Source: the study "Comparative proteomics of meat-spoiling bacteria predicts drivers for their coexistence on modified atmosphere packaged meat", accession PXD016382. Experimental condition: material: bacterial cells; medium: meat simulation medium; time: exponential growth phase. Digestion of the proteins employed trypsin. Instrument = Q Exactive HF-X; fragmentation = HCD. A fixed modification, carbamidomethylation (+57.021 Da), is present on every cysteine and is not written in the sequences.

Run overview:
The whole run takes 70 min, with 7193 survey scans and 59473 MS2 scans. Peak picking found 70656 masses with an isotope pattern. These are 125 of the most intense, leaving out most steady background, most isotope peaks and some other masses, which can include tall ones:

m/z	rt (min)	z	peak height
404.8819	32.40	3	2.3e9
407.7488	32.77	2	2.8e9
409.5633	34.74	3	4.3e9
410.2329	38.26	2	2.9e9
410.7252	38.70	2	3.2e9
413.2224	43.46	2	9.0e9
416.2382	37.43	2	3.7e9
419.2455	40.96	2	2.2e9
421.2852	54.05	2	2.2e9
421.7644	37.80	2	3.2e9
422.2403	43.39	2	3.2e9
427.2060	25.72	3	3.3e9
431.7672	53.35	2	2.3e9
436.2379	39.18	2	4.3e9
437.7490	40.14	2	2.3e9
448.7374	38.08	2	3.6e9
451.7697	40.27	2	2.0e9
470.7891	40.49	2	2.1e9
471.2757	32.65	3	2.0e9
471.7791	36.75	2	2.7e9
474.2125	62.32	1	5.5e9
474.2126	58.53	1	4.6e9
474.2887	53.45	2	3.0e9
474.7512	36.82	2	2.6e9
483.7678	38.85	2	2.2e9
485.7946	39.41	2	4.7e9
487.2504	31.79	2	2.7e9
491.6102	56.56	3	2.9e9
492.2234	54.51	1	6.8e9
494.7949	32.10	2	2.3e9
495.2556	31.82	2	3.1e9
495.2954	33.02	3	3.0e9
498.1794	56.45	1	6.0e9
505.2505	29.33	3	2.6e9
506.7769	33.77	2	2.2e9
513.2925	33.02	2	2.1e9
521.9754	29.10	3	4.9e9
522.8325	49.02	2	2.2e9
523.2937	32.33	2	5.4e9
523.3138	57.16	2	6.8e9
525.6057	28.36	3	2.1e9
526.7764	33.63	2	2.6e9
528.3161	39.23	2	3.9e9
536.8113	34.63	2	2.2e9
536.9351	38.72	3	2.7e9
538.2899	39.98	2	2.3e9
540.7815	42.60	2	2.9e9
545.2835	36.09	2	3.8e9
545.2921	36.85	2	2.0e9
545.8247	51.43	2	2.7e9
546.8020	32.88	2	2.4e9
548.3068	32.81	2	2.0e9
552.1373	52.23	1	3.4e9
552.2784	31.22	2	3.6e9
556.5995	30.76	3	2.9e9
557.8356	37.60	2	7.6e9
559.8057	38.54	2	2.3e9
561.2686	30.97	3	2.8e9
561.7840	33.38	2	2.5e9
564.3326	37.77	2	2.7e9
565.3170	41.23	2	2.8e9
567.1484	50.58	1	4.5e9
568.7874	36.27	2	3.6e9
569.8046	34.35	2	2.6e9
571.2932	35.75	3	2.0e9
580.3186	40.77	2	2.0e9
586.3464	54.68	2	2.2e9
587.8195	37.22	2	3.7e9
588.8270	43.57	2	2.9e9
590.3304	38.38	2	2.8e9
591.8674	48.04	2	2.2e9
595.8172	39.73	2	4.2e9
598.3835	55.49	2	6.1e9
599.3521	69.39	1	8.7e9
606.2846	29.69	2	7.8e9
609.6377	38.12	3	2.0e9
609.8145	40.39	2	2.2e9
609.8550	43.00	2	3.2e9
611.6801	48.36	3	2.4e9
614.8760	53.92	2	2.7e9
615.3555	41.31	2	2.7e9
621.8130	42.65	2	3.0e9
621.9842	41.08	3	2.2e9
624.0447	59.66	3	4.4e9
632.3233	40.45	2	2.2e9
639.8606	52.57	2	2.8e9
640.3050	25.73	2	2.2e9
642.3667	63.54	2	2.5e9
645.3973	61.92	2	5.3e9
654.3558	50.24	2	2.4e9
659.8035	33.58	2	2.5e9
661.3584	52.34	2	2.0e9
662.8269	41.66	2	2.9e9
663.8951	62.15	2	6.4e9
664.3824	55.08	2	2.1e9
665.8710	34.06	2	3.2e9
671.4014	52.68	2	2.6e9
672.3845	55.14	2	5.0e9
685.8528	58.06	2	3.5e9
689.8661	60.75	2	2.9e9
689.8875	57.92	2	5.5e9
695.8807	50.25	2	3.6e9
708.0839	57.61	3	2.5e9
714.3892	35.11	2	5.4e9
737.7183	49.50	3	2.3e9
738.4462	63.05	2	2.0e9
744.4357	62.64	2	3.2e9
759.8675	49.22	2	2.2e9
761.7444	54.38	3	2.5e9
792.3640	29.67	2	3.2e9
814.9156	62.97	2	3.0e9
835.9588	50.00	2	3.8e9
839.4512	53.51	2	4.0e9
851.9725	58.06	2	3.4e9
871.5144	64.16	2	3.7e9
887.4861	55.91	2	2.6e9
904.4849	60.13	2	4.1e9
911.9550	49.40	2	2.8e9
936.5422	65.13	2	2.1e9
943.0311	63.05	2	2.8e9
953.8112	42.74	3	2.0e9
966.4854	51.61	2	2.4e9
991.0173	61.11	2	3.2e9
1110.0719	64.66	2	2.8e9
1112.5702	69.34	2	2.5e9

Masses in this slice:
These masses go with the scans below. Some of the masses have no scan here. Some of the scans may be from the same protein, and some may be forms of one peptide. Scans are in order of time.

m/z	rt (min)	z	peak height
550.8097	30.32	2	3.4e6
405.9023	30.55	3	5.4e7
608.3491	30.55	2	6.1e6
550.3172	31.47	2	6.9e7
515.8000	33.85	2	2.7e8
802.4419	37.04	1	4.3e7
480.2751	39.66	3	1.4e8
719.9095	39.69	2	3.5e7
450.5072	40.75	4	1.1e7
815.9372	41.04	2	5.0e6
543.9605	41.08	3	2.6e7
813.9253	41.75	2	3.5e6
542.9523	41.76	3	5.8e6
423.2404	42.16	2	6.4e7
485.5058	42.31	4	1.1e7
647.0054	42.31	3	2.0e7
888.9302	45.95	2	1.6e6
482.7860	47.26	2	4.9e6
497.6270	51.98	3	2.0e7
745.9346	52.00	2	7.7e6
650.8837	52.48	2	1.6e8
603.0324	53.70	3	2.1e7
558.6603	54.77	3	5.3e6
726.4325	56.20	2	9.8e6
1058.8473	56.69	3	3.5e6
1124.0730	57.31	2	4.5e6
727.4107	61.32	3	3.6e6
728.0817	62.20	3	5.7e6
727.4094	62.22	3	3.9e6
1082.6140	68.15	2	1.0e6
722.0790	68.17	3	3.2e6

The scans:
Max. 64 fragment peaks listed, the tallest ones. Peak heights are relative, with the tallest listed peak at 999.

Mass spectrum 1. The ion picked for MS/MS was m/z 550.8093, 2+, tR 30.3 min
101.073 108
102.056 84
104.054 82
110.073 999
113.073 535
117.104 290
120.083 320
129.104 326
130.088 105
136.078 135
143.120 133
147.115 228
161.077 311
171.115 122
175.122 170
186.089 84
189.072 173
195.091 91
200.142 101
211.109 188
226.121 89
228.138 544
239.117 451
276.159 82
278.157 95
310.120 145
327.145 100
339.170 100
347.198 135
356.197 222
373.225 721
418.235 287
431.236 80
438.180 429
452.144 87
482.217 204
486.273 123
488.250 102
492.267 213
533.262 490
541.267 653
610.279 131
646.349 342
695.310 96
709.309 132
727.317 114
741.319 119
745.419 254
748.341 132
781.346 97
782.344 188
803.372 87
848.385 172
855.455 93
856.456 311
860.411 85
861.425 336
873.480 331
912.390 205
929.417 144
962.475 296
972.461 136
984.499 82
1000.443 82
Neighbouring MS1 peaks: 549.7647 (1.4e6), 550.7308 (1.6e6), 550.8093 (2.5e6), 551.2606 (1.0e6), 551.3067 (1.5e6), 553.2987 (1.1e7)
Peptide call: VQQVLN[+0.9840]AAEK
Certainty: 99%
Other contenders: none close
Peak assignments: b2 = 228.138; y5 = 533.262; y6 = 646.349; y8 = 873.480; y1-H2O = 129.104; y8-NH3 = 856.456; y4 = 418.235; y7 = 745.419; y1 = 147.115; b3 = 356.197; y9-H2O^2 = 492.267; b2-NH3 = 211.109; y3 = 347.198; imm(Q) = 101.073; y1-NH3 = 130.088; a2 = 200.142; b3-NH3 = 339.170; imm(E) = 102.056; y2 = 276.159

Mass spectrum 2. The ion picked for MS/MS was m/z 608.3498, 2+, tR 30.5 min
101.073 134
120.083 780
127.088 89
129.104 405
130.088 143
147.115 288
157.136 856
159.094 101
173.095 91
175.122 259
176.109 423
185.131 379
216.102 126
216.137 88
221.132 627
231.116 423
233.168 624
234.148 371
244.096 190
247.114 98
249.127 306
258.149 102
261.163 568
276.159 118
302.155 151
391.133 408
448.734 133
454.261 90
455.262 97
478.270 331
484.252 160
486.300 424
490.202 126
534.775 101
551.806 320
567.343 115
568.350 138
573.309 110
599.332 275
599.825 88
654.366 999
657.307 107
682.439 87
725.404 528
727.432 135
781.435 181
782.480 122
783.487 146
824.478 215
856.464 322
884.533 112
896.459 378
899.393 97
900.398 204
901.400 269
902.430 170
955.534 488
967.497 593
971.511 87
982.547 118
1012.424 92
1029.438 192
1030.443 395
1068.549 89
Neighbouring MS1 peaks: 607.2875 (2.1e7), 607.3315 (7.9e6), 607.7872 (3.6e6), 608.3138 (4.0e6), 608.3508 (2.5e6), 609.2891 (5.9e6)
Peptide call: LFVEKDHISK
Certainty: 99%
Other contenders: none close
Peak assignments: imm(F) = 120.083; a2 = 233.168; b2 = 261.163; y8 = 955.534; y1-H2O = 129.104; y2 = 234.148; y8^2 = 478.270; y7 = 856.464; y9^2 = 551.806; y1 = 147.115; y1-NH3 = 130.088; b8 = 982.547; y2-H2O = 216.137
Further peaks fit a co-eluting peptide: NEM[+15.9949]VAPAPVDR, 2+, precursor 607.80. Ions: y1 = 175.122; b2 = 244.096; b3 = 391.133; b4 = 490.202; y6 = 654.366; y7 = 725.404; y8 = 824.478; y9 = 971.511

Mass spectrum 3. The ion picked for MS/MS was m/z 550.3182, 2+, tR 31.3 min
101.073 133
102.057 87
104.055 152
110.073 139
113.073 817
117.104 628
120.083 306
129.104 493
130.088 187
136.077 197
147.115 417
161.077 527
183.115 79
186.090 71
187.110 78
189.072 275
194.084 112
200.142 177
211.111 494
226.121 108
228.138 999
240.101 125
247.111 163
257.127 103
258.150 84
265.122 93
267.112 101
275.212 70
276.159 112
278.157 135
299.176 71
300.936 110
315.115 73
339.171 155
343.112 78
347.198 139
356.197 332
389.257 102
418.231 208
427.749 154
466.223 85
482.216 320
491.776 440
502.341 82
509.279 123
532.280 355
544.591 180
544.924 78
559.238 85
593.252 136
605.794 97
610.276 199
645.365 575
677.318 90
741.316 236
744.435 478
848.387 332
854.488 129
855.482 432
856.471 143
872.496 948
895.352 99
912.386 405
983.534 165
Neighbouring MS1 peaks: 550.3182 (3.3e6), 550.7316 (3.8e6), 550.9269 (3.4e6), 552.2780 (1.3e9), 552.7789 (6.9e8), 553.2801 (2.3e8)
Against scan 1, the neutral mass is about 0.98 Da lighter. Recurring here: that scan's b2, b3, y1, y2, y3 and y4. Shifted by that mass: scan 1's y5 to 532.280, y6 to 645.365, y7 to 744.435, y8 to 872.496.
Peptide call: VQQVLNAAEK
Certainty: 99%
Other contenders: none close
Peak assignments: b2 = 228.138; y8 = 872.496; y6 = 645.365; b2-NH3 = 211.111; y1-H2O = 129.104; y7 = 744.435; y9-H2O^2 = 491.776; y1 = 147.115; y5 = 532.280; b3 = 356.197; y4 = 418.231; y1-NH3 = 130.088; a2 = 200.142; y9-NH3 = 983.534; b3-NH3 = 339.171; y8-H2O^2 = 427.749; y3 = 347.198; imm(Q) = 101.073; y8-H2O = 854.488; y2 = 276.159; QQ internal = 257.127; imm(E) = 102.057; y2-H2O = 258.150; NA internal = 186.090; LNA internal = 299.176
Further peaks fit a co-eluting peptide: GMGNMQGM[+15.9949]MK, 2+, precursor 550.73. Ions: b2 = 189.072; y2 = 278.157; y4 = 482.216; y5 = 610.276; y6 = 741.316; y8 = 912.386

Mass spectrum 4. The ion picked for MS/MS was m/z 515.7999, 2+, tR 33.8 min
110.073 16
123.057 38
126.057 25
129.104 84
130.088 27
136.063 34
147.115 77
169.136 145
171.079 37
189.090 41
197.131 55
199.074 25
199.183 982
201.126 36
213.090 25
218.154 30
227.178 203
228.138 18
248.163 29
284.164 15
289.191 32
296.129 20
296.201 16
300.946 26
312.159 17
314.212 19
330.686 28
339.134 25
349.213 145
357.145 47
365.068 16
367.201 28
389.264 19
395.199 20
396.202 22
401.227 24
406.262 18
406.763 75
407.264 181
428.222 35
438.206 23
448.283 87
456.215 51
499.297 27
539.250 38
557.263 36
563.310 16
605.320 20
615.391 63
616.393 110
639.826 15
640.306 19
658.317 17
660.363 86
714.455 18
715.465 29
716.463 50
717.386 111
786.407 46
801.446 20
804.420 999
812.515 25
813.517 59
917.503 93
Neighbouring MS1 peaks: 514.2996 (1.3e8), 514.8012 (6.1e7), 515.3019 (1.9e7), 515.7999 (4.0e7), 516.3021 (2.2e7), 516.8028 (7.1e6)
Peptide call: IISGPDVTTK
Certainty: 99%
Other contenders: none close
Peak assignments: y8 = 804.420; a2 = 199.183; b2 = 227.178; y3 = 349.213; y7 = 717.386; y9 = 917.503; y4 = 448.283; y6 = 660.363; y1-H2O = 129.104; y1 = 147.115; SGPD internal = 357.145; y8-H2O = 786.407; IS internal = 201.126; y2 = 248.163; y6^2 = 330.686; y1-NH3 = 130.088; PD internal = 213.090; b3 = 314.212; PDV internal = 312.159; y5 = 563.310; b3-H2O = 296.201

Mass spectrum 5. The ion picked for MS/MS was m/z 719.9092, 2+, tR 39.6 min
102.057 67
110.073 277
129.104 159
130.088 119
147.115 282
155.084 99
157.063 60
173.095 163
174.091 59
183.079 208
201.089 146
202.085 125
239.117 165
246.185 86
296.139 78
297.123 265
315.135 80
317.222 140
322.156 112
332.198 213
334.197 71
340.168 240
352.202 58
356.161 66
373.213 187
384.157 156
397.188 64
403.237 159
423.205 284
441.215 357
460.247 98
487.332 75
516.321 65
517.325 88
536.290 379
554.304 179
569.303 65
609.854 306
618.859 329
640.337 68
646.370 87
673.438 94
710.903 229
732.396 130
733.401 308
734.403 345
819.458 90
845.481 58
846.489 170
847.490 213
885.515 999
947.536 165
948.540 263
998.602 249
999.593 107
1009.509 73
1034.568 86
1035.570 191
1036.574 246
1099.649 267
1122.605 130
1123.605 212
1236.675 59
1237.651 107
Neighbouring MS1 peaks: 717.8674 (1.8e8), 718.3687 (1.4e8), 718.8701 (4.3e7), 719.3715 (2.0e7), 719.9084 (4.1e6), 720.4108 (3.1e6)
Peptide call: TTHTIPDSVGIAVK
Certainty: 99%
Other contenders: none close
Peak assignments: y9 = 885.515; b5-H2O = 536.290; b4 = 441.215; y12^2 = 618.859; y12-H2O^2 = 609.854; b4-H2O = 423.205; y1 = 147.115; imm(H) = 110.073; y11 = 1099.649; y10 = 998.602; b3 = 340.168; precursor-H2O^2 = 710.903; b5 = 554.304; TH internal = 239.117; y1-H2O = 129.104; y3 = 317.222; y1-NH3 = 130.088; b3-H2O = 322.156; y7 = 673.438; y2 = 246.185; y5 = 487.332; b10 = 1009.509; PDSVGI internal = 569.303; HTI internal = 352.202

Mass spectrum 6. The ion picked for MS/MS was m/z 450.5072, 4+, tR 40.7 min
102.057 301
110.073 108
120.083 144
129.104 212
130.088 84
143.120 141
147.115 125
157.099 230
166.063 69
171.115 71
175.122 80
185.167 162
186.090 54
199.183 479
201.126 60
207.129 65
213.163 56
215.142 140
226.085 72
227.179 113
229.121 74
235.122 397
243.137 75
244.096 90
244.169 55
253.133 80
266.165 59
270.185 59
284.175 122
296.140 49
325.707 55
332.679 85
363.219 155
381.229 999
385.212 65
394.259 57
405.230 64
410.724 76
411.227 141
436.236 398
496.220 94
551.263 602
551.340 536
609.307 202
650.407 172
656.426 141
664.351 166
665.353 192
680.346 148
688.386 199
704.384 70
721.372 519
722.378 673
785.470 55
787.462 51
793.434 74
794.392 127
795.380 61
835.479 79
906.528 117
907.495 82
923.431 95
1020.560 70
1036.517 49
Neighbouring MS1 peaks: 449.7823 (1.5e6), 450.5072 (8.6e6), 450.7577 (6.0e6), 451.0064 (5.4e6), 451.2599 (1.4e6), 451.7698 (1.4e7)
Peptide call: LLSAHAELANEVGIPHK
Certainty: 99%
Other contenders: none close
Peak assignments: y3 = 381.229; y5 = 551.340; a2 = 199.183; imm(E) = 102.057; y1-H2O = 129.104; y6 = 650.407; y3-H2O = 363.219; y1 = 147.115; y2 = 284.175; b2 = 227.179; imm(H) = 110.073; y1-NH3 = 130.088; b8 = 835.479; b7-H2O = 704.384; b10 = 1020.560; AELA internal = 385.212; GIPH internal = 405.230; VGI internal = 270.185; y2-H2O = 266.165; y6^2 = 325.707; SAH internal = 296.140

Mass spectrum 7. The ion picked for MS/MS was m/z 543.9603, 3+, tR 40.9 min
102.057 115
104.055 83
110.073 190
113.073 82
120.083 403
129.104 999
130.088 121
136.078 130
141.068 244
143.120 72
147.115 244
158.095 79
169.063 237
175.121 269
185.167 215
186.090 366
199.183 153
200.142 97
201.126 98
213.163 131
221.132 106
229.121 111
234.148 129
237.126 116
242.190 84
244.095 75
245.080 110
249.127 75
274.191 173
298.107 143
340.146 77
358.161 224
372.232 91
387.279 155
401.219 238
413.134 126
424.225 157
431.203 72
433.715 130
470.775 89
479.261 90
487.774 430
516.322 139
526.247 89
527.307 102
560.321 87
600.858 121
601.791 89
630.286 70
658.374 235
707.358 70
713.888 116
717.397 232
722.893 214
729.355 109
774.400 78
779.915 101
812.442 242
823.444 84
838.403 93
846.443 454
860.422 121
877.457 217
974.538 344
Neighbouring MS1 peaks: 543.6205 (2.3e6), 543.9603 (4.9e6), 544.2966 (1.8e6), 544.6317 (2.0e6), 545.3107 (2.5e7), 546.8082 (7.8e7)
Peptide call: ANEDLIKESNEIVR
Certainty: 99%
Other contenders: none close
Peak assignments: y7 = 846.443; y8^2 = 487.774; b2 = 186.090; y8 = 974.538; y1 = 175.121; b2-NH3 = 169.063; y11^2 = 658.374; y6 = 717.397; y12^2 = 722.893; y2 = 274.191; y3 = 387.279; b3-NH3 = 298.107; y4 = 516.322; b4-NH3 = 413.134; y10^2 = 600.858; y12-H2O^2 = 713.888; imm(E) = 102.057; y13^2 = 779.915; y8-NH3^2 = 479.261; a2 = 158.095

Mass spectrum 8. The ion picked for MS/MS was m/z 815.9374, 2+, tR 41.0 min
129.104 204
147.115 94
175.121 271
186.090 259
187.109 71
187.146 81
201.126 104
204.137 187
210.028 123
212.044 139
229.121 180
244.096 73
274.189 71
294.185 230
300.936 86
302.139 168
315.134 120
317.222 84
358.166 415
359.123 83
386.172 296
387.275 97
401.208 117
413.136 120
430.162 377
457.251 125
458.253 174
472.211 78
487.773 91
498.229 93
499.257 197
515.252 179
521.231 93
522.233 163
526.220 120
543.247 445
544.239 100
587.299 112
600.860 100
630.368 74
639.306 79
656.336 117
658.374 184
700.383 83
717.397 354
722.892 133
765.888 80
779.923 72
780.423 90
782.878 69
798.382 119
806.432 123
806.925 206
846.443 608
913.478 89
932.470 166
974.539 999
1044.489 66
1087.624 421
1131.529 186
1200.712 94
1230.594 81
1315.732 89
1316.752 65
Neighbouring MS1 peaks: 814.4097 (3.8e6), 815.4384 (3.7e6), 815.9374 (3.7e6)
Peptide call: ANEDLIKESNEIVR with an M+1 precursor
Certainty: 99%
Other contenders: none close
Peak assignments: y8 = 974.539; y7 = 846.443; b5 = 543.247; y9 = 1087.624; EDL internal = 358.166; b4 = 430.162; y6 = 717.397; y1 = 175.121; b2 = 186.090; precursor-NH3^2 = 806.925; y11^2 = 658.374; DL internal = 229.121; a5 = 515.252; y12^2 = 722.892; precursor-H2O^2 = 806.432; b3 = 315.134; b5-NH3 = 526.220; b4-NH3 = 413.136; b6 = 656.336; DL-CO internal = 201.126; y10^2 = 600.860; y3 = 387.275; y10 = 1200.712; y8^2 = 487.773; y13^2+i = 780.423; b8 = 913.478; y11 = 1315.732; NED internal = 359.123; b6-NH3 = 639.306; NEDL internal = 472.211; y5 = 630.368; NE internal = 244.096; y13^2 = 779.923; y2 = 274.189

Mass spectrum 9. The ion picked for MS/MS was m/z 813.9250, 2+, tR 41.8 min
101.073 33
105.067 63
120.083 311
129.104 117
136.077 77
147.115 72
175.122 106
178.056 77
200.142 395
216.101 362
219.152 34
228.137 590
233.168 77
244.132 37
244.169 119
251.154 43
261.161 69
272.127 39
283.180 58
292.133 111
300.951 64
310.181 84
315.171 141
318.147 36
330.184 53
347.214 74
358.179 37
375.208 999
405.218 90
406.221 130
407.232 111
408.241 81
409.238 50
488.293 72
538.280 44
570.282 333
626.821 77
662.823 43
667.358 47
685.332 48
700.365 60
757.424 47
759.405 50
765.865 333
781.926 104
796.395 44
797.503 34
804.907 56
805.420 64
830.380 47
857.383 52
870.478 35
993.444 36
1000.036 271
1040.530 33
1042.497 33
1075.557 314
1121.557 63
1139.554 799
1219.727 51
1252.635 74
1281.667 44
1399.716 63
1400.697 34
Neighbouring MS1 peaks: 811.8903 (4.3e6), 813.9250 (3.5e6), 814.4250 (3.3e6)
Peptide call: NIFIPGKGDVM[+15.9949]EYK
Certainty: 99%
Other contenders: none close
Peak assignments: b3 = 375.208; y10 = 1139.554; b2 = 228.137; a2 = 200.142; y10^2 = 570.282; y10-CH4SO = 1075.557; imm(F) = 120.083; y1-H2O = 129.104; precursor-CH4SO^2 = 781.926; y2 = 310.181; IF-CO internal = 233.168; imm(Y) = 136.077; y11^2 = 626.821; y11 = 1252.635; a3 = 347.214; y1 = 147.115; b4 = 488.293; IF internal = 261.161; y12 = 1399.716; y12^2 = 700.365; PGK internal = 283.180; y7 = 857.383; y5 = 685.332; y10-CH4SO^2 = 538.280; GDV internal = 272.127; b3-NH3 = 358.179; y9 = 1042.497

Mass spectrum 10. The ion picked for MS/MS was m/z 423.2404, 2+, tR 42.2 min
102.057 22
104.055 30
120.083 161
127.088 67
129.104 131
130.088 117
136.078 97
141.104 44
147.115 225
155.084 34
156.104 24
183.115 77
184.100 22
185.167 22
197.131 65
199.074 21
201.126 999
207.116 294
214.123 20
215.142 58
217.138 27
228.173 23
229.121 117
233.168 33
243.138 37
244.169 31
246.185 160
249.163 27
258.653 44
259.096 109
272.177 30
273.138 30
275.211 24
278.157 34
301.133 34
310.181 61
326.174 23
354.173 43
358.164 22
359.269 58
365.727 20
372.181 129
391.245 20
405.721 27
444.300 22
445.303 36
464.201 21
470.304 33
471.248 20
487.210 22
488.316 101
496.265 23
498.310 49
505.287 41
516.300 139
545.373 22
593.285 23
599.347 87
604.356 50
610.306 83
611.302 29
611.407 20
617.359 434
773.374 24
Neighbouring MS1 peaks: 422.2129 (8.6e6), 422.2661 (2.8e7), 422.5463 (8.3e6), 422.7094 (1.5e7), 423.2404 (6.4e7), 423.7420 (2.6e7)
Peptide call: DLEEIVK
Certainty: 99%
Other contenders: none close
Peak assignments: a2 = 201.126; y5 = 617.359; y1 = 147.115; y2 = 246.185; y1-H2O = 129.104; LEE internal = 372.181; b2 = 229.121; y1-NH3 = 130.088; EE internal = 259.096; y4 = 488.316; y5-H2O = 599.347; y3 = 359.269; LE-CO internal = 215.142; LEE-H2O internal = 354.173; LE internal = 243.138; y4-H2O = 470.304; y2-H2O = 228.173; imm(E) = 102.057; b4 = 487.210; b3 = 358.164; EEIV internal = 471.248; y6^2 = 365.727

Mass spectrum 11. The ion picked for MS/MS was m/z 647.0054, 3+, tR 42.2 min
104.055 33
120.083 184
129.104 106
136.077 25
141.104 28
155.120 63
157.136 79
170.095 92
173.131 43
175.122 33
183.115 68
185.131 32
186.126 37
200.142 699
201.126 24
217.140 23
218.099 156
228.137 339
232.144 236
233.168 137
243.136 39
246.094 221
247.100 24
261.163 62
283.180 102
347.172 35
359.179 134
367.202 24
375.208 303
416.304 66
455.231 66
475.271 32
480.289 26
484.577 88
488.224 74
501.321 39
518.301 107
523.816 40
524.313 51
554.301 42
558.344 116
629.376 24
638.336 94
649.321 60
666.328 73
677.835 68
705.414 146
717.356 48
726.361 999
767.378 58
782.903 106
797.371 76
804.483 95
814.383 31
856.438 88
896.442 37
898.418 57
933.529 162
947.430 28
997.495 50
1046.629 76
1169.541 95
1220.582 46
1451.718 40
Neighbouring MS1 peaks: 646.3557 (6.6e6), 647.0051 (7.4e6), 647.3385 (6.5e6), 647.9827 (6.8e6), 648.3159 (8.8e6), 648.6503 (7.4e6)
Relative to scan 9, the neutral mass is about 312.16 Da heavier. Recurring here: that scan's b2 and b3. Shifted by that mass, divided by the ion's charge: scan 9's y5 to 997.495 (y8 here), y7 to 1169.541 (y10 here), y10 to 1451.718 (y13 here), y10^2 to 726.361 (y13^2 here), y11^2 to 782.903 (y14^2 here).
Peptide call: NIFIPGKGDVMEYKDGR
Certainty: 99%
Other contenders: none close
Peak assignments: y13^2 = 726.361; a2 = 200.142; b2 = 228.137; b3 = 375.208; y2 = 232.144; imm(F) = 120.083; IF-CO internal = 233.168; y14^2 = 782.903; PGK internal = 283.180; y10 = 1169.541; y5 = 638.336; y15^2 = 856.438; y12^2 = 677.835; PGKGD internal = 455.231; IF internal = 261.163; y11^2 = 649.321; y6 = 767.378; y7 = 898.418; y8 = 997.495; y13-H2O^2 = 717.356; PGKGDV internal = 554.301; y13 = 1451.718; GK internal = 186.126; y3 = 347.172; y1 = 175.122; imm(M) = 104.055; y4 = 475.271; imm(Y) = 136.077
Further peaks fit a co-eluting peptide: NMIEVFGPTRK, 2+, precursor 646.36. Ions: b2 = 246.094; b3 = 359.179; b4 = 488.224; y4 = 501.321; y5 = 558.344; y6 = 705.414; y7 = 804.483; y8 = 933.529

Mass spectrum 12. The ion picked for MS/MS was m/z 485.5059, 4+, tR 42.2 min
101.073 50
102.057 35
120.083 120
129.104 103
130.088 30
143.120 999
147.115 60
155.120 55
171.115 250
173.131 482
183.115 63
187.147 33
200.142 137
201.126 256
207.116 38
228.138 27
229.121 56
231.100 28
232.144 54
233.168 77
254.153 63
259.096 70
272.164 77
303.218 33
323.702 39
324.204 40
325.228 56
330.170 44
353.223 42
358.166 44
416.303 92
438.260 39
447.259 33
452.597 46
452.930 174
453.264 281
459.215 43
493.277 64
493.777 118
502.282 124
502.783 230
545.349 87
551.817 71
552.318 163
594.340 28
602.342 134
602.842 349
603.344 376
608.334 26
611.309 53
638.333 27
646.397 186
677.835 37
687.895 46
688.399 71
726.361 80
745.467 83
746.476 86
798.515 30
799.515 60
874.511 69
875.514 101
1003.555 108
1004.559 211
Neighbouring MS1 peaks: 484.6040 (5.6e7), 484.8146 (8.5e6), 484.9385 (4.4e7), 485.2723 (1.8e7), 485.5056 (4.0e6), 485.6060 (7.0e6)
The same neutral mass as scan 11, at another charge and at about the same time. Shared peaks include scan 11's b2, y2, y5, y12^2 and y13^2.
Peptide call: NIFIPGKGDVMEYKDGR
Certainty: 90%
Other contenders: none close
Peak assignments: a2 = 200.142; imm(F) = 120.083; y13^2 = 726.361; y2 = 232.144; y12^2 = 677.835; imm(E) = 102.057; y5 = 638.333; b2 = 228.138

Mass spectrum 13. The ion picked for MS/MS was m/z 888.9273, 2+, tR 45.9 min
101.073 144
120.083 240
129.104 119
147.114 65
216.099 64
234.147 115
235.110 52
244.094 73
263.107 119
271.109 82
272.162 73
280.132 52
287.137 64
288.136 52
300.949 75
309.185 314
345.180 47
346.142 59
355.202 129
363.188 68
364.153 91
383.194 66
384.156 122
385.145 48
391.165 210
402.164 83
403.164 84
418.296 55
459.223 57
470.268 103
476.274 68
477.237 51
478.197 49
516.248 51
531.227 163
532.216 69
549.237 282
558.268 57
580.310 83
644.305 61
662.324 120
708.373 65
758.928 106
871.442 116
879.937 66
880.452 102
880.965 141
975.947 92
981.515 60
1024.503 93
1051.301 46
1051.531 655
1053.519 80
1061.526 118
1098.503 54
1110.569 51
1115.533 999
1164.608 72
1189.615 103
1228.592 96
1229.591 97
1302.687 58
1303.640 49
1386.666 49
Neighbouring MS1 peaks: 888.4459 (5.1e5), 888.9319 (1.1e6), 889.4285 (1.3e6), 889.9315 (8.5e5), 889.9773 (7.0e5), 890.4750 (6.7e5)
Peptide call: FDQSAIPM[+15.9949]YQTNFAK
Certainty: 99%
Other contenders: none close
Peak assignments: y9 = 1115.533; y9-CH4SO = 1051.531; b5 = 549.237; imm(F) = 120.083; b3 = 391.165; b5-H2O = 531.227; imm(Q) = 101.073; b6 = 662.324; b2 = 263.107; y1-H2O = 129.104; y7 = 871.442; y10+i = 1229.591; y10 = 1228.592; y5 = 580.310; DQSA internal = 402.164; SAI internal = 272.162; y10-CH4SO = 1164.608; b5-NH3 = 532.216; precursor-H2O^2 = 879.937; y1 = 147.114; y6 = 708.373; QSA internal = 287.137; b6-H2O = 644.305; y9^2 = 558.268; y9-NH3 = 1098.503; a2 = 235.110; y12 = 1386.666; b4 = 478.197

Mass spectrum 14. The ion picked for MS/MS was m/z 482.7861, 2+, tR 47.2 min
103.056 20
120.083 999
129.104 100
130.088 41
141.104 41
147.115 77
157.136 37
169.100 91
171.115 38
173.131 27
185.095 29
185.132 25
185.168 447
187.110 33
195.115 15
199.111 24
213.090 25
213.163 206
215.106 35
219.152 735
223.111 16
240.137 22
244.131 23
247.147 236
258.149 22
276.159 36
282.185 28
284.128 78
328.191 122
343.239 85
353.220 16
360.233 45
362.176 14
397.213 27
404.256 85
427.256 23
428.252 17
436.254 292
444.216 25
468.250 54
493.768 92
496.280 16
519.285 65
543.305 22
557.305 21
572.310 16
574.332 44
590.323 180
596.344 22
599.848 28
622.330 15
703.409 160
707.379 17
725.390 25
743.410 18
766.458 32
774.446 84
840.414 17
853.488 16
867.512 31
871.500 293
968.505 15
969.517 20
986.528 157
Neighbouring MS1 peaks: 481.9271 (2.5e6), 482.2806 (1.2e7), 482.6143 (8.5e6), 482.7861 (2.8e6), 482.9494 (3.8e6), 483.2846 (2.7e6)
Peptide call: PTYFIPVK
Certainty: 50%
Other contenders: none close
Peak assignments: imm(F) = 120.083; y1-H2O = 129.104; y3 = 343.239; y1 = 147.115; y1-NH3 = 130.088; a2 = 171.115; y6 = 766.458; y7 = 867.512; b2 = 199.111; b5 = 622.330; b3 = 362.176

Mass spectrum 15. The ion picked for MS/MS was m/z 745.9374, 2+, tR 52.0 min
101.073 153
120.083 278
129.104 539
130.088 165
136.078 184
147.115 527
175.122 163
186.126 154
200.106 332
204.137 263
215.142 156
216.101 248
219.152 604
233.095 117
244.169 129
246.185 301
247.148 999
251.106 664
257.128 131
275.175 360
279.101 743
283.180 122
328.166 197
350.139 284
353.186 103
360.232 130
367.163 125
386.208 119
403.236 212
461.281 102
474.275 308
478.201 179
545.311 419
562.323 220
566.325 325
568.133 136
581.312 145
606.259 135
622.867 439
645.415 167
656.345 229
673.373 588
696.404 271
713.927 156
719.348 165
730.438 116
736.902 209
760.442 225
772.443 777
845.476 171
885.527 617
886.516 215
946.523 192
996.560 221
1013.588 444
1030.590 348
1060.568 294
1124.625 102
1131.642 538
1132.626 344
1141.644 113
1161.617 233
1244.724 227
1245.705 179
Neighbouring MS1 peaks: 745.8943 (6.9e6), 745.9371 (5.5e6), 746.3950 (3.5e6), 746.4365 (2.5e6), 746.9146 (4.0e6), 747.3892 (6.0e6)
Peptide call: VFITGKDLEEIVK
Certainty: 99%
Other contenders: none close
Peak assignments: b2 = 247.148; a2 = 219.152; y1-H2O = 129.104; y10 = 1131.642; y1 = 147.115; y11^2 = 622.867; y9 = 1030.590; y10^2 = 566.325; y2 = 246.185; imm(F) = 120.083; y12^2 = 696.404; y11 = 1244.724; b11 = 1245.705; y7 = 845.476; y1-NH3 = 130.088; b3 = 360.232; y6 = 730.438; b4 = 461.281

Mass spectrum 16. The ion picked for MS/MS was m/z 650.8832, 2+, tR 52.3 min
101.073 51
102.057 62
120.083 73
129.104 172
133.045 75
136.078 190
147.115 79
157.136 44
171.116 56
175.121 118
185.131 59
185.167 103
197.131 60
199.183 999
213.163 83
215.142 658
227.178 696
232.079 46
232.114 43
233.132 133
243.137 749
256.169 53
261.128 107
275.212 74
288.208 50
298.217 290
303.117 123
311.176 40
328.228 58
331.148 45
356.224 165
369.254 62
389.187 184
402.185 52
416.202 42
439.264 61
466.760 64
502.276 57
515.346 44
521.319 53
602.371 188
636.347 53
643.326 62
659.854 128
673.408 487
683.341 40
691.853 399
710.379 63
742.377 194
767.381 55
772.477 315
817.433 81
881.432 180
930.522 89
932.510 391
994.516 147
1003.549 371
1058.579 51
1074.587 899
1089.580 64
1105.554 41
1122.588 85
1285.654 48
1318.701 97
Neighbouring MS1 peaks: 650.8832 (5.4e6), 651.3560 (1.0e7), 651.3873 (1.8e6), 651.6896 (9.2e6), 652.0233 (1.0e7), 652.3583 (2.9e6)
Peptide call: IIAACVASNILR
Certainty: 99%
Other contenders: none close
Peak assignments: a2 = 199.183; y10 = 1074.587; b2 = 227.178; y6 = 673.408; y8 = 932.510; y9 = 1003.549; y7 = 772.477; b3 = 298.217; y5 = 602.371; AAC internal = 303.117; y1 = 175.121; imm(C(cam)) = 133.045; y8^2 = 466.760; b4 = 369.254; IA internal = 185.131; y9^2 = 502.276; VA internal = 171.116; IAA internal = 256.169; AACV internal = 402.185; y2 = 288.208; AC internal = 232.079; ACV internal = 331.148; IA-CO internal = 157.136; IAAC internal = 416.202
Further peaks fit a co-eluting peptide: IELLTPYQINMDM[+15.9949]VKK, 3+, precursor 651.36. Ions: y1 = 147.115; b2 = 243.137; y2 = 275.212; b3 = 356.224; y4 = 521.319; y5 = 636.347; y7 = 881.432; y8 = 994.516; y9 = 1122.588; y10 = 1285.654

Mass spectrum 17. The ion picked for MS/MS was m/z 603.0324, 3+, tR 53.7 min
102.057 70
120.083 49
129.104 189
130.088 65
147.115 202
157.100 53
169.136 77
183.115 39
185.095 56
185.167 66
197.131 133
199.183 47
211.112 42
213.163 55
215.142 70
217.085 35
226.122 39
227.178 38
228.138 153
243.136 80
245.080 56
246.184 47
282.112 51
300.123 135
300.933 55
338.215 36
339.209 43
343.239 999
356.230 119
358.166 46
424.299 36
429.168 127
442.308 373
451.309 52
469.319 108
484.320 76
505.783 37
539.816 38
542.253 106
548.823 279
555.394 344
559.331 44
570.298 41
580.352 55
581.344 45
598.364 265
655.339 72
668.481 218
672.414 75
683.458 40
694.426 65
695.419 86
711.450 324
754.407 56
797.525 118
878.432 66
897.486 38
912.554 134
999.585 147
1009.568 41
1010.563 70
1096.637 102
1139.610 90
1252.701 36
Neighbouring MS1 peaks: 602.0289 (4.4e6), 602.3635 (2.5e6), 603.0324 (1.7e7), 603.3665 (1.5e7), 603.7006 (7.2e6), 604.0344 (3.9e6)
Peptide call: LNKIELPSDELIVPVK
Certainty: 99%
Other contenders: none close
Peak assignments: y3 = 343.239; y4 = 442.308; y5 = 555.394; b6 = 711.450; y10^2 = 548.823; b5 = 598.364; y6 = 668.481; y1 = 147.115; y1-H2O = 129.104; b2 = 228.138; y9 = 999.585; PSD internal = 300.123; y8 = 912.554; VP internal = 197.131; PSDE internal = 429.168; b3 = 356.230; y7 = 797.525; b4 = 469.319; PSDEL internal = 542.253; y10 = 1096.637; b10 = 1139.610; IE internal = 243.136; VP-CO internal = 169.136; KIEL internal = 484.320; PSDELI internal = 655.339; IE-CO internal = 215.142; imm(E) = 102.057; b9 = 1010.563; IV-CO internal = 185.167; y1-NH3 = 130.088; b6-NH3 = 694.426; PS internal = 185.095; DE internal = 245.080; b5-H2O = 580.352; IV internal = 213.163; PS-CO internal = 157.100; b4-H2O = 451.309; PSD-H2O internal = 282.112; LI-CO internal = 199.183; y2 = 246.184; DEL internal = 358.166; b3-NH3 = 339.209; b2-NH3 = 211.112; a6 = 683.458; LI internal = 227.178; y10-H2O^2 = 539.816; b9^2 = 505.783; y4-H2O = 424.299; b11 = 1252.701; DE-CO internal = 217.085

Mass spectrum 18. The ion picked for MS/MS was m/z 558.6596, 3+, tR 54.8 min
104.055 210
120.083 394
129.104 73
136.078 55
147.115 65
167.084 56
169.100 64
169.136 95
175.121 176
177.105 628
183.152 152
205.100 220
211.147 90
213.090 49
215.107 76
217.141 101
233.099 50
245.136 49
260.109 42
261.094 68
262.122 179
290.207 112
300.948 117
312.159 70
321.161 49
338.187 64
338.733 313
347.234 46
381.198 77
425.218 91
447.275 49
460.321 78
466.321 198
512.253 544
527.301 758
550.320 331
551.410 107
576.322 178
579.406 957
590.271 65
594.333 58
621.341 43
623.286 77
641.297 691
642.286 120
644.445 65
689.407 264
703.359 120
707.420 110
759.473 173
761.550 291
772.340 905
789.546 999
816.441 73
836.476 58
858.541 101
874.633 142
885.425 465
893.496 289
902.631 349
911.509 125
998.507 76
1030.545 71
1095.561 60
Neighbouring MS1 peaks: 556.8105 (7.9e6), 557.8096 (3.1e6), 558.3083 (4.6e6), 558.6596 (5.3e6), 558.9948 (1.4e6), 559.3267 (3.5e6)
Peptide call: RPVILPIIMESSYR
Certainty: 99%
Other contenders: none close
Peak assignments: b7 = 789.546; b5 = 579.406; y6 = 772.340; y5 = 641.297; y4 = 512.253; y7 = 885.425; b8 = 902.631; b6^2 = 338.733; a7 = 761.550; imm(M) = 104.055; b4 = 466.321; y1 = 175.121; LP-CO internal = 183.152; a8 = 874.633; b5^2 = 290.207; a5 = 551.410; IM-CO internal = 217.141; y3 = 425.218; LP internal = 211.147; y5-H2O = 623.286; y8 = 998.507; ME internal = 261.094; y2 = 338.187; y9 = 1095.561; imm(Y) = 136.078; ME-CO internal = 233.099; IM internal = 245.136; y2-NH3 = 321.161

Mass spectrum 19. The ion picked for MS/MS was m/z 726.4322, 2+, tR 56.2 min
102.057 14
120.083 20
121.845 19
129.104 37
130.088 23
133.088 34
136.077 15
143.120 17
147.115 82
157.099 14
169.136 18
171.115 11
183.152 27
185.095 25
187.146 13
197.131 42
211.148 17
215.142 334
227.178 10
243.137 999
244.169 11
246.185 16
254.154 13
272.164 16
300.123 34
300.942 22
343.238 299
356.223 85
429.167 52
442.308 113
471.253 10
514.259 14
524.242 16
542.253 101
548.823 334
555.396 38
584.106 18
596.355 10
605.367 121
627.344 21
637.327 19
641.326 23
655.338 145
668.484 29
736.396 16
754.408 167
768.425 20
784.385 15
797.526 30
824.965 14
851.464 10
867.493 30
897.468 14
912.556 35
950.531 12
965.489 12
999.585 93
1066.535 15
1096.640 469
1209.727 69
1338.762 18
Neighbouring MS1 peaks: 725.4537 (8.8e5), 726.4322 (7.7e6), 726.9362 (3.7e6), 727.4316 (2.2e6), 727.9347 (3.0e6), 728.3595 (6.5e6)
Against scan 17, this peptide measures about 355.23 Da lighter. Recurring here: scan 17's y4, y5, y6, y7, y8, y9, y10 and y10^2. Moved by the same mass: scan 17's b5 to 243.137 (b2 here), b6 to 356.223 (b3 here), b9 to 655.338 (b6 here), b10 to 784.385 (b7 here), b11 to 897.468 (b8 here).
Peptide call: IELPSDELIVPVK
Certainty: 99%
Other contenders: none close
Peak assignments: b2 = 243.137; y10 = 1096.640; y10^2 = 548.823; a2 = 215.142; y3 = 343.238; b6 = 655.338; y11^2 = 605.367; y4 = 442.308; PSDEL internal = 542.253; y9 = 999.585; b3 = 356.223; y1 = 147.115; y11 = 1209.727; PSDE internal = 429.167; VP internal = 197.131; y5 = 555.396; y1-H2O = 129.104; y8 = 912.556; PSD internal = 300.123; y7 = 797.526; y6 = 668.484; LP-CO internal = 183.152; PS internal = 185.095; y1-NH3 = 130.088; a6 = 627.344; b6-H2O = 637.327; y12 = 1338.762; VP-CO internal = 169.136; LP internal = 211.148; y2 = 246.185; b7 = 784.385; PS-CO internal = 157.099; b8 = 897.468; imm(E) = 102.057; LI internal = 227.178; DELI internal = 471.253; y11-H2O^2 = 596.355

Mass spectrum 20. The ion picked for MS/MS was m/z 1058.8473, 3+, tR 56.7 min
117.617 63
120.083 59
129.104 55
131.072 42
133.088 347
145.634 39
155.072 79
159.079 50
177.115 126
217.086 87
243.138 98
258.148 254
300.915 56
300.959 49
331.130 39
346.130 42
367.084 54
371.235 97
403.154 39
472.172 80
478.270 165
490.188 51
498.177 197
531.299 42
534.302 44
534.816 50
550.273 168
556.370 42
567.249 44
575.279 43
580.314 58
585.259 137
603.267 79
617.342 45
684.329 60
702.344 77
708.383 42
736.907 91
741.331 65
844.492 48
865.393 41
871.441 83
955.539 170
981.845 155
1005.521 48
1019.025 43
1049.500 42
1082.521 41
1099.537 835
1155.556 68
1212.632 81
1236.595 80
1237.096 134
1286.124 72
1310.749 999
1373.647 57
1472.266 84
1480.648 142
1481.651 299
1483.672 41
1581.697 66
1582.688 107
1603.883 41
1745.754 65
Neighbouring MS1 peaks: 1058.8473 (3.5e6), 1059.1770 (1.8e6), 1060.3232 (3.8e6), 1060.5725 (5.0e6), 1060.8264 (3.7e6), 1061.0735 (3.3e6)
Peptide call: TDEGSIVYTGDFKFDQSAIPMYQTNFAK with an M+1 precursor
Certainty: 90%
Other contenders: none close
Peak assignments: y9 = 1099.537; GSI internal = 258.148; y9^2 = 550.273; b6-H2O = 585.259; y21^2+i = 1237.096; b2 = 217.086; y7 = 871.441; y10 = 1212.632; b5-H2O = 472.172; y21^2 = 1236.595; b6 = 603.267; b7 = 702.344; y22^2 = 1286.124; b7-H2O = 684.329; imm(F) = 120.083; y5 = 580.314; y1-H2O = 129.104; b5 = 490.188; y6 = 708.383; b3 = 346.130; y9-NH3 = 1082.521; b8 = 865.393; DQS internal = 331.130; b4 = 403.154

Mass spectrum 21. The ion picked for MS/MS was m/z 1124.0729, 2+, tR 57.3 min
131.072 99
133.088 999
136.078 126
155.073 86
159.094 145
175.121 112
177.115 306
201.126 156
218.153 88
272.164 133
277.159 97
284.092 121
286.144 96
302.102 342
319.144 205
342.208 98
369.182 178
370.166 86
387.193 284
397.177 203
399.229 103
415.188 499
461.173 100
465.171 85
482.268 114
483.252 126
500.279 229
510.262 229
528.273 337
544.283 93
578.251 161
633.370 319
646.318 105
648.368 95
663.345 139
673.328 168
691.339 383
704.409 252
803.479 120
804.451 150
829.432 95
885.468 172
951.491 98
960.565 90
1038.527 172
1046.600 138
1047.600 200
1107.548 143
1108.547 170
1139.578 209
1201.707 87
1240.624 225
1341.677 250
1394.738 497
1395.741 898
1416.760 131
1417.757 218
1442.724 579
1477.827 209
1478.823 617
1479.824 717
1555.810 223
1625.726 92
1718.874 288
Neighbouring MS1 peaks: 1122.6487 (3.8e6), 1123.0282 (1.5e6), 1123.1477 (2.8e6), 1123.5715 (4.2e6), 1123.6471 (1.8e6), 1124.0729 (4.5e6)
Peptide call: EGDLIYITTTTSTAMETTVAK with an M+1 precursor
Certainty: 99%
Other contenders: none close
Peak assignments: y14 = 1442.724; b4 = 415.188; b6 = 691.339; b3 = 302.102; b5 = 528.273; y16 = 1718.874; a4 = 387.193; y13 = 1341.677; b5-H2O = 510.262; a5 = 500.279; y12 = 1240.624; y15 = 1555.810; y11 = 1139.578; b4-H2O = 397.177; y10 = 1038.527; b6-H2O = 673.328; y2-NH3 = 201.126; a6 = 663.345; TVA internal = 272.164; imm(Y) = 136.078; b3-H2O = 284.092; GDLI internal = 399.229; DLI internal = 342.208; y9 = 951.491; GDL internal = 286.144; y6 = 648.368; y2 = 218.153

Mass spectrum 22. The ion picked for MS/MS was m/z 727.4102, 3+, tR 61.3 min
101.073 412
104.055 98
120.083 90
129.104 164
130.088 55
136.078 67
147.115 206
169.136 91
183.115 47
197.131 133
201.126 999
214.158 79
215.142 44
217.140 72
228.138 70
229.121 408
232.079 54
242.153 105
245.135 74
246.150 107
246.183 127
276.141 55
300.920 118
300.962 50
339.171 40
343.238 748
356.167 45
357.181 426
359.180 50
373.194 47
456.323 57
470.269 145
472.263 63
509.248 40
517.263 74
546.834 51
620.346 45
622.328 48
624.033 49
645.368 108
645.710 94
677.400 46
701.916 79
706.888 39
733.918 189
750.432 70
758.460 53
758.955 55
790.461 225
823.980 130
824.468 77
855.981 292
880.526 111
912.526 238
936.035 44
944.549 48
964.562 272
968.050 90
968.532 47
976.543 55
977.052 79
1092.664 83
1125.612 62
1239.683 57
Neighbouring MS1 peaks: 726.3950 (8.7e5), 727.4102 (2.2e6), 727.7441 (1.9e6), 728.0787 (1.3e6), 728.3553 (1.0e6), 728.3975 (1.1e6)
Peptide call: DLQLMINLM[+15.9949]KPTYFIPVK
Certainty: 99%
Other contenders: none close
Peak assignments: a2 = 201.126; y3 = 343.238; b3 = 357.181; imm(Q) = 101.073; b2 = 229.121; y14^2 = 855.981; y8 = 964.562; y15^2 = 912.526; y13^2 = 790.461; y1 = 147.115; y12^2 = 733.918; y1-H2O = 129.104; b4 = 470.269; PV internal = 197.131; y14-CH4SO^2 = 823.980; y2 = 246.183; y15-CH4SO^2 = 880.526; LQ internal = 242.153; imm(M) = 104.055; PV-CO internal = 169.136; imm(F) = 120.083; y16-NH3^2 = 968.050; y9 = 1092.664; y12-CH4SO^2 = 701.916; LQ-CO internal = 214.158; LM internal = 245.135; LM-CO internal = 217.140; IN internal = 228.138; imm(Y) = 136.078; LMIN internal = 472.263; y4 = 456.323; y1-NH3 = 130.088; M[+15.9949]K internal = 276.141; y13-CH4SO^2+i = 758.955; y13-CH4SO^2 = 758.460; y9^2 = 546.834; MIN internal = 359.180; PTYFI internal = 622.328; QLM internal = 373.194; y10^2 = 620.346; PTYF internal = 509.248; b3-H2O = 339.171

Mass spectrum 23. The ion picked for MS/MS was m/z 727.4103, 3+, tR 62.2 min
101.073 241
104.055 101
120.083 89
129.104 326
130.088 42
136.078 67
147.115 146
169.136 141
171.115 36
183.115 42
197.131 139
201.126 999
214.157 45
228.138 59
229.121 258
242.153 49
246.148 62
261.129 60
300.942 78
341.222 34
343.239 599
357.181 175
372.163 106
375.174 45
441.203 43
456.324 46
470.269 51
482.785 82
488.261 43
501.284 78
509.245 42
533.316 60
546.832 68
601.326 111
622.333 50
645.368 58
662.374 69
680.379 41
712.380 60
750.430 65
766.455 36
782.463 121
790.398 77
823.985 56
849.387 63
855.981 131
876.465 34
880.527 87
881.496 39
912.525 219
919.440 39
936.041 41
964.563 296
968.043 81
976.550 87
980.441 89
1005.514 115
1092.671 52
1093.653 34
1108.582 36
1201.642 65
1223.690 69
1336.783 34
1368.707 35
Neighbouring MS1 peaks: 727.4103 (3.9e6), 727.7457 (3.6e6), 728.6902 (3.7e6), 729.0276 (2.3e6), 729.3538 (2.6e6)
The same precursor as scan 22. A modification may sit on another residue here, which would move the fragments between the two sites. Recurring here: scan 22's b4, y1, y3, y4, y8, y9^2, y14^2 and y15^2.
Peptide call: DLQLM[+15.9949]INLMKPTYFIPVK
Certainty: 99%
Other contenders: none close
Peak assignments: a2 = 201.126; y3 = 343.239; y1-H2O = 129.104; y8 = 964.563; b2 = 229.121; imm(Q) = 101.073; y15^2 = 912.525; b3 = 357.181; y1 = 147.115; PV-CO internal = 169.136; PV internal = 197.131; y14^2 = 855.981; y13^2 = 782.463; imm(M) = 104.055; imm(F) = 120.083; y16^2 = 976.550; y15-CH4SO^2 = 880.527; y8^2 = 482.785; y16-NH3^2 = 968.043; y9^2 = 546.832; imm(Y) = 136.078; b6-H2O = 712.380; LM[+15.9949] internal = 261.129; IN internal = 228.138; y14-CH4SO^2 = 823.985; b4 = 470.269; PTYFI internal = 622.333; LQ internal = 242.153; y4 = 456.324; M[+15.9949]IN internal = 375.174; LQ-CO internal = 214.157; LM[+15.9949]IN internal = 488.261; y1-NH3 = 130.088; PTYF internal = 509.245; y6 = 766.455; y11 = 1336.783; INL internal = 341.222

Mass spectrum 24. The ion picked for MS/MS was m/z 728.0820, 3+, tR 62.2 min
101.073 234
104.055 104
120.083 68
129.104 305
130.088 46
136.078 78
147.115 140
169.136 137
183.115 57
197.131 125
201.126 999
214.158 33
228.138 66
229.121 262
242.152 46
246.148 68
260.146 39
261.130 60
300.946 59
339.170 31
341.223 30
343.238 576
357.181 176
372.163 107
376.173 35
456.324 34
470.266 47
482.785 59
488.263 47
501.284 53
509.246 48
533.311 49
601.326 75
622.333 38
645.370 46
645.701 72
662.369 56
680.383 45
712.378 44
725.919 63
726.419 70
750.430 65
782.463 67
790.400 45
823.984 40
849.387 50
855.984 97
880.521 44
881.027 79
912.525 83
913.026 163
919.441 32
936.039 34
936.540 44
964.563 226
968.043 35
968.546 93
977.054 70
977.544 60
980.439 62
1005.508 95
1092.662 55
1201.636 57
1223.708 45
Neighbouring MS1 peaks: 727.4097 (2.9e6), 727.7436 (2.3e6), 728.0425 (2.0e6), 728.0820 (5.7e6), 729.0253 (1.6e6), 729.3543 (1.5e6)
Peptide call: DLQLM[+15.9949]INLMKPTYFIPVK with an M+2 precursor
Certainty: 99%
Other contenders: none close
Peak assignments: a2 = 201.126; y3 = 343.238; y1-H2O = 129.104; b2 = 229.121; imm(Q) = 101.073; y8 = 964.563; b3 = 357.181; y15^2+i = 913.026; y1 = 147.115; PV-CO internal = 169.136; PV internal = 197.131; imm(M) = 104.055; y14^2 = 855.984; y16-NH3^2+i = 968.546; y15^2 = 912.525; y15-CH4SO^2+i = 881.027; imm(Y) = 136.078; y12^2+i = 726.419; imm(F) = 120.083; y13^2 = 782.463; IN internal = 228.138; y12^2 = 725.919; LM[+15.9949] internal = 261.130; y8^2 = 482.785; y9 = 1092.662; PTYF internal = 509.246; LM[+15.9949]IN internal = 488.263; b4 = 470.266; y1-NH3 = 130.088; LQ internal = 242.152; y10 = 1223.708; b6-H2O = 712.378; y15-CH4SO^2 = 880.521; y14-CH4SO^2 = 823.984; MK internal = 260.146; PTYFI internal = 622.333; y16-NH3^2 = 968.043; y4 = 456.324; LQ-CO internal = 214.158; b3-H2O = 339.170; INL internal = 341.223

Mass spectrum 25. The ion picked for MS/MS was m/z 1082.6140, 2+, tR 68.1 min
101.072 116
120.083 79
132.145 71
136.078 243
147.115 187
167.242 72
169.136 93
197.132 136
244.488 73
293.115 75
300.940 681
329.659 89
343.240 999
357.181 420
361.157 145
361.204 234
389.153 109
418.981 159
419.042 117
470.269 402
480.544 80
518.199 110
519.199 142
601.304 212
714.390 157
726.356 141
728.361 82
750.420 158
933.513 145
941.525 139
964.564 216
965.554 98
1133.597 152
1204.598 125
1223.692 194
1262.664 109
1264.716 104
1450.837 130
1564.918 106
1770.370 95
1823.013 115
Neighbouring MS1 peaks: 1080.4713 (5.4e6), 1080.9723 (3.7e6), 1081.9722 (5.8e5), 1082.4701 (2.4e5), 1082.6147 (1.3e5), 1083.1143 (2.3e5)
Against scan 22, this peptide measures about 16.00 Da lighter. Shared peaks include that scan's b3, b4, y1, y3 and y8.
Peptide call: DLQLMINLMKPTYFIPVK
Certainty: 90%
Other contenders: none close
Peak assignments: y3 = 343.240; b3 = 357.181; b4 = 470.269; imm(Y) = 136.078; y8 = 964.564; b5 = 601.304; y10 = 1223.692; y1 = 147.115; b6 = 714.390; b8 = 941.525; PV internal = 197.132; y12 = 1450.837; imm(Q) = 101.072; PV-CO internal = 169.136; imm(F) = 120.083

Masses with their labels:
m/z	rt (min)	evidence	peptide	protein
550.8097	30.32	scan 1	VQQVLN[+0.9840]AAEK	rnj
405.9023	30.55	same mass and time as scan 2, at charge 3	LFVEKDHISK	rnj
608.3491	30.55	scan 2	LFVEKDHISK	rnj
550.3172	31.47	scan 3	VQQVLNAAEK	rnj
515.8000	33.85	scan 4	IISGPDVTTK	rnj
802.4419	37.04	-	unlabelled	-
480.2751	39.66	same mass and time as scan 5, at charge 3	TTHTIPDSVGIAVK	rnj
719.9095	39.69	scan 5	TTHTIPDSVGIAVK	rnj
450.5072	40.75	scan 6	LLSAHAELANEVGIPHK	rnj
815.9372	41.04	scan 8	ANEDLIKESNEIVR with an M+1 precursor	rnj
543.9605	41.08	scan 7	ANEDLIKESNEIVR	rnj
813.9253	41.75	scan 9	NIFIPGKGDVM[+15.9949]EYK	rnj
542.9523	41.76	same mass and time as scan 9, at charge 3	NIFIPGKGDVM[+15.9949]EYK	rnj
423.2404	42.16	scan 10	DLEEIVK	rnj
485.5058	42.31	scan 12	NIFIPGKGDVMEYKDGR	rnj
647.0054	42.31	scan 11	NIFIPGKGDVMEYKDGR	rnj
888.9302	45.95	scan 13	FDQSAIPM[+15.9949]YQTNFAK	rnj
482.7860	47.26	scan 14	PTYFIPVK (uncertain)	rnj, if the peptide is right
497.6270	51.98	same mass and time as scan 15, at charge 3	VFITGKDLEEIVK	rnj
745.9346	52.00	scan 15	VFITGKDLEEIVK	rnj
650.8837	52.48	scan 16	IIAACVASNILR	rnj
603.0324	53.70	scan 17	LNKIELPSDELIVPVK	rnj
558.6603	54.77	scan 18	RPVILPIIMESSYR	rnj
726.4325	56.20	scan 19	IELPSDELIVPVK	rnj
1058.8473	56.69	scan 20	TDEGSIVYTGDFKFDQSAIPMYQTNFAK with an M+1 precursor	rnj
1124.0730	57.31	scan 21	EGDLIYITTTTSTAMETTVAK with an M+1 precursor	rnj
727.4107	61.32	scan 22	DLQLMINLM[+15.9949]KPTYFIPVK	rnj
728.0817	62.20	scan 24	DLQLM[+15.9949]INLMKPTYFIPVK with an M+2 precursor	rnj
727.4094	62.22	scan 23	DLQLM[+15.9949]INLMKPTYFIPVK	rnj
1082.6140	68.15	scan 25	DLQLMINLMKPTYFIPVK	rnj
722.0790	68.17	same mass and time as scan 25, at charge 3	DLQLMINLMKPTYFIPVK	rnj

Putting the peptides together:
- Scans 1, 2, 3, 4, 5, 6, 7, 8, 9, 10, 11, 12, 13, 15, 16, 17, 18, 19, 20, 21, 22, 23, 24 and 25: 18 peptides of Ribonuclease J (rnj, A0A4R9CHE4). These scans cover residues 101-110, 136-177, 223-244, 249-261, 266-281, 321-341, 370-387, 392-425, 477-486, 493-506 and 542-555 of its 560 residues. Scan 14 may belong here too.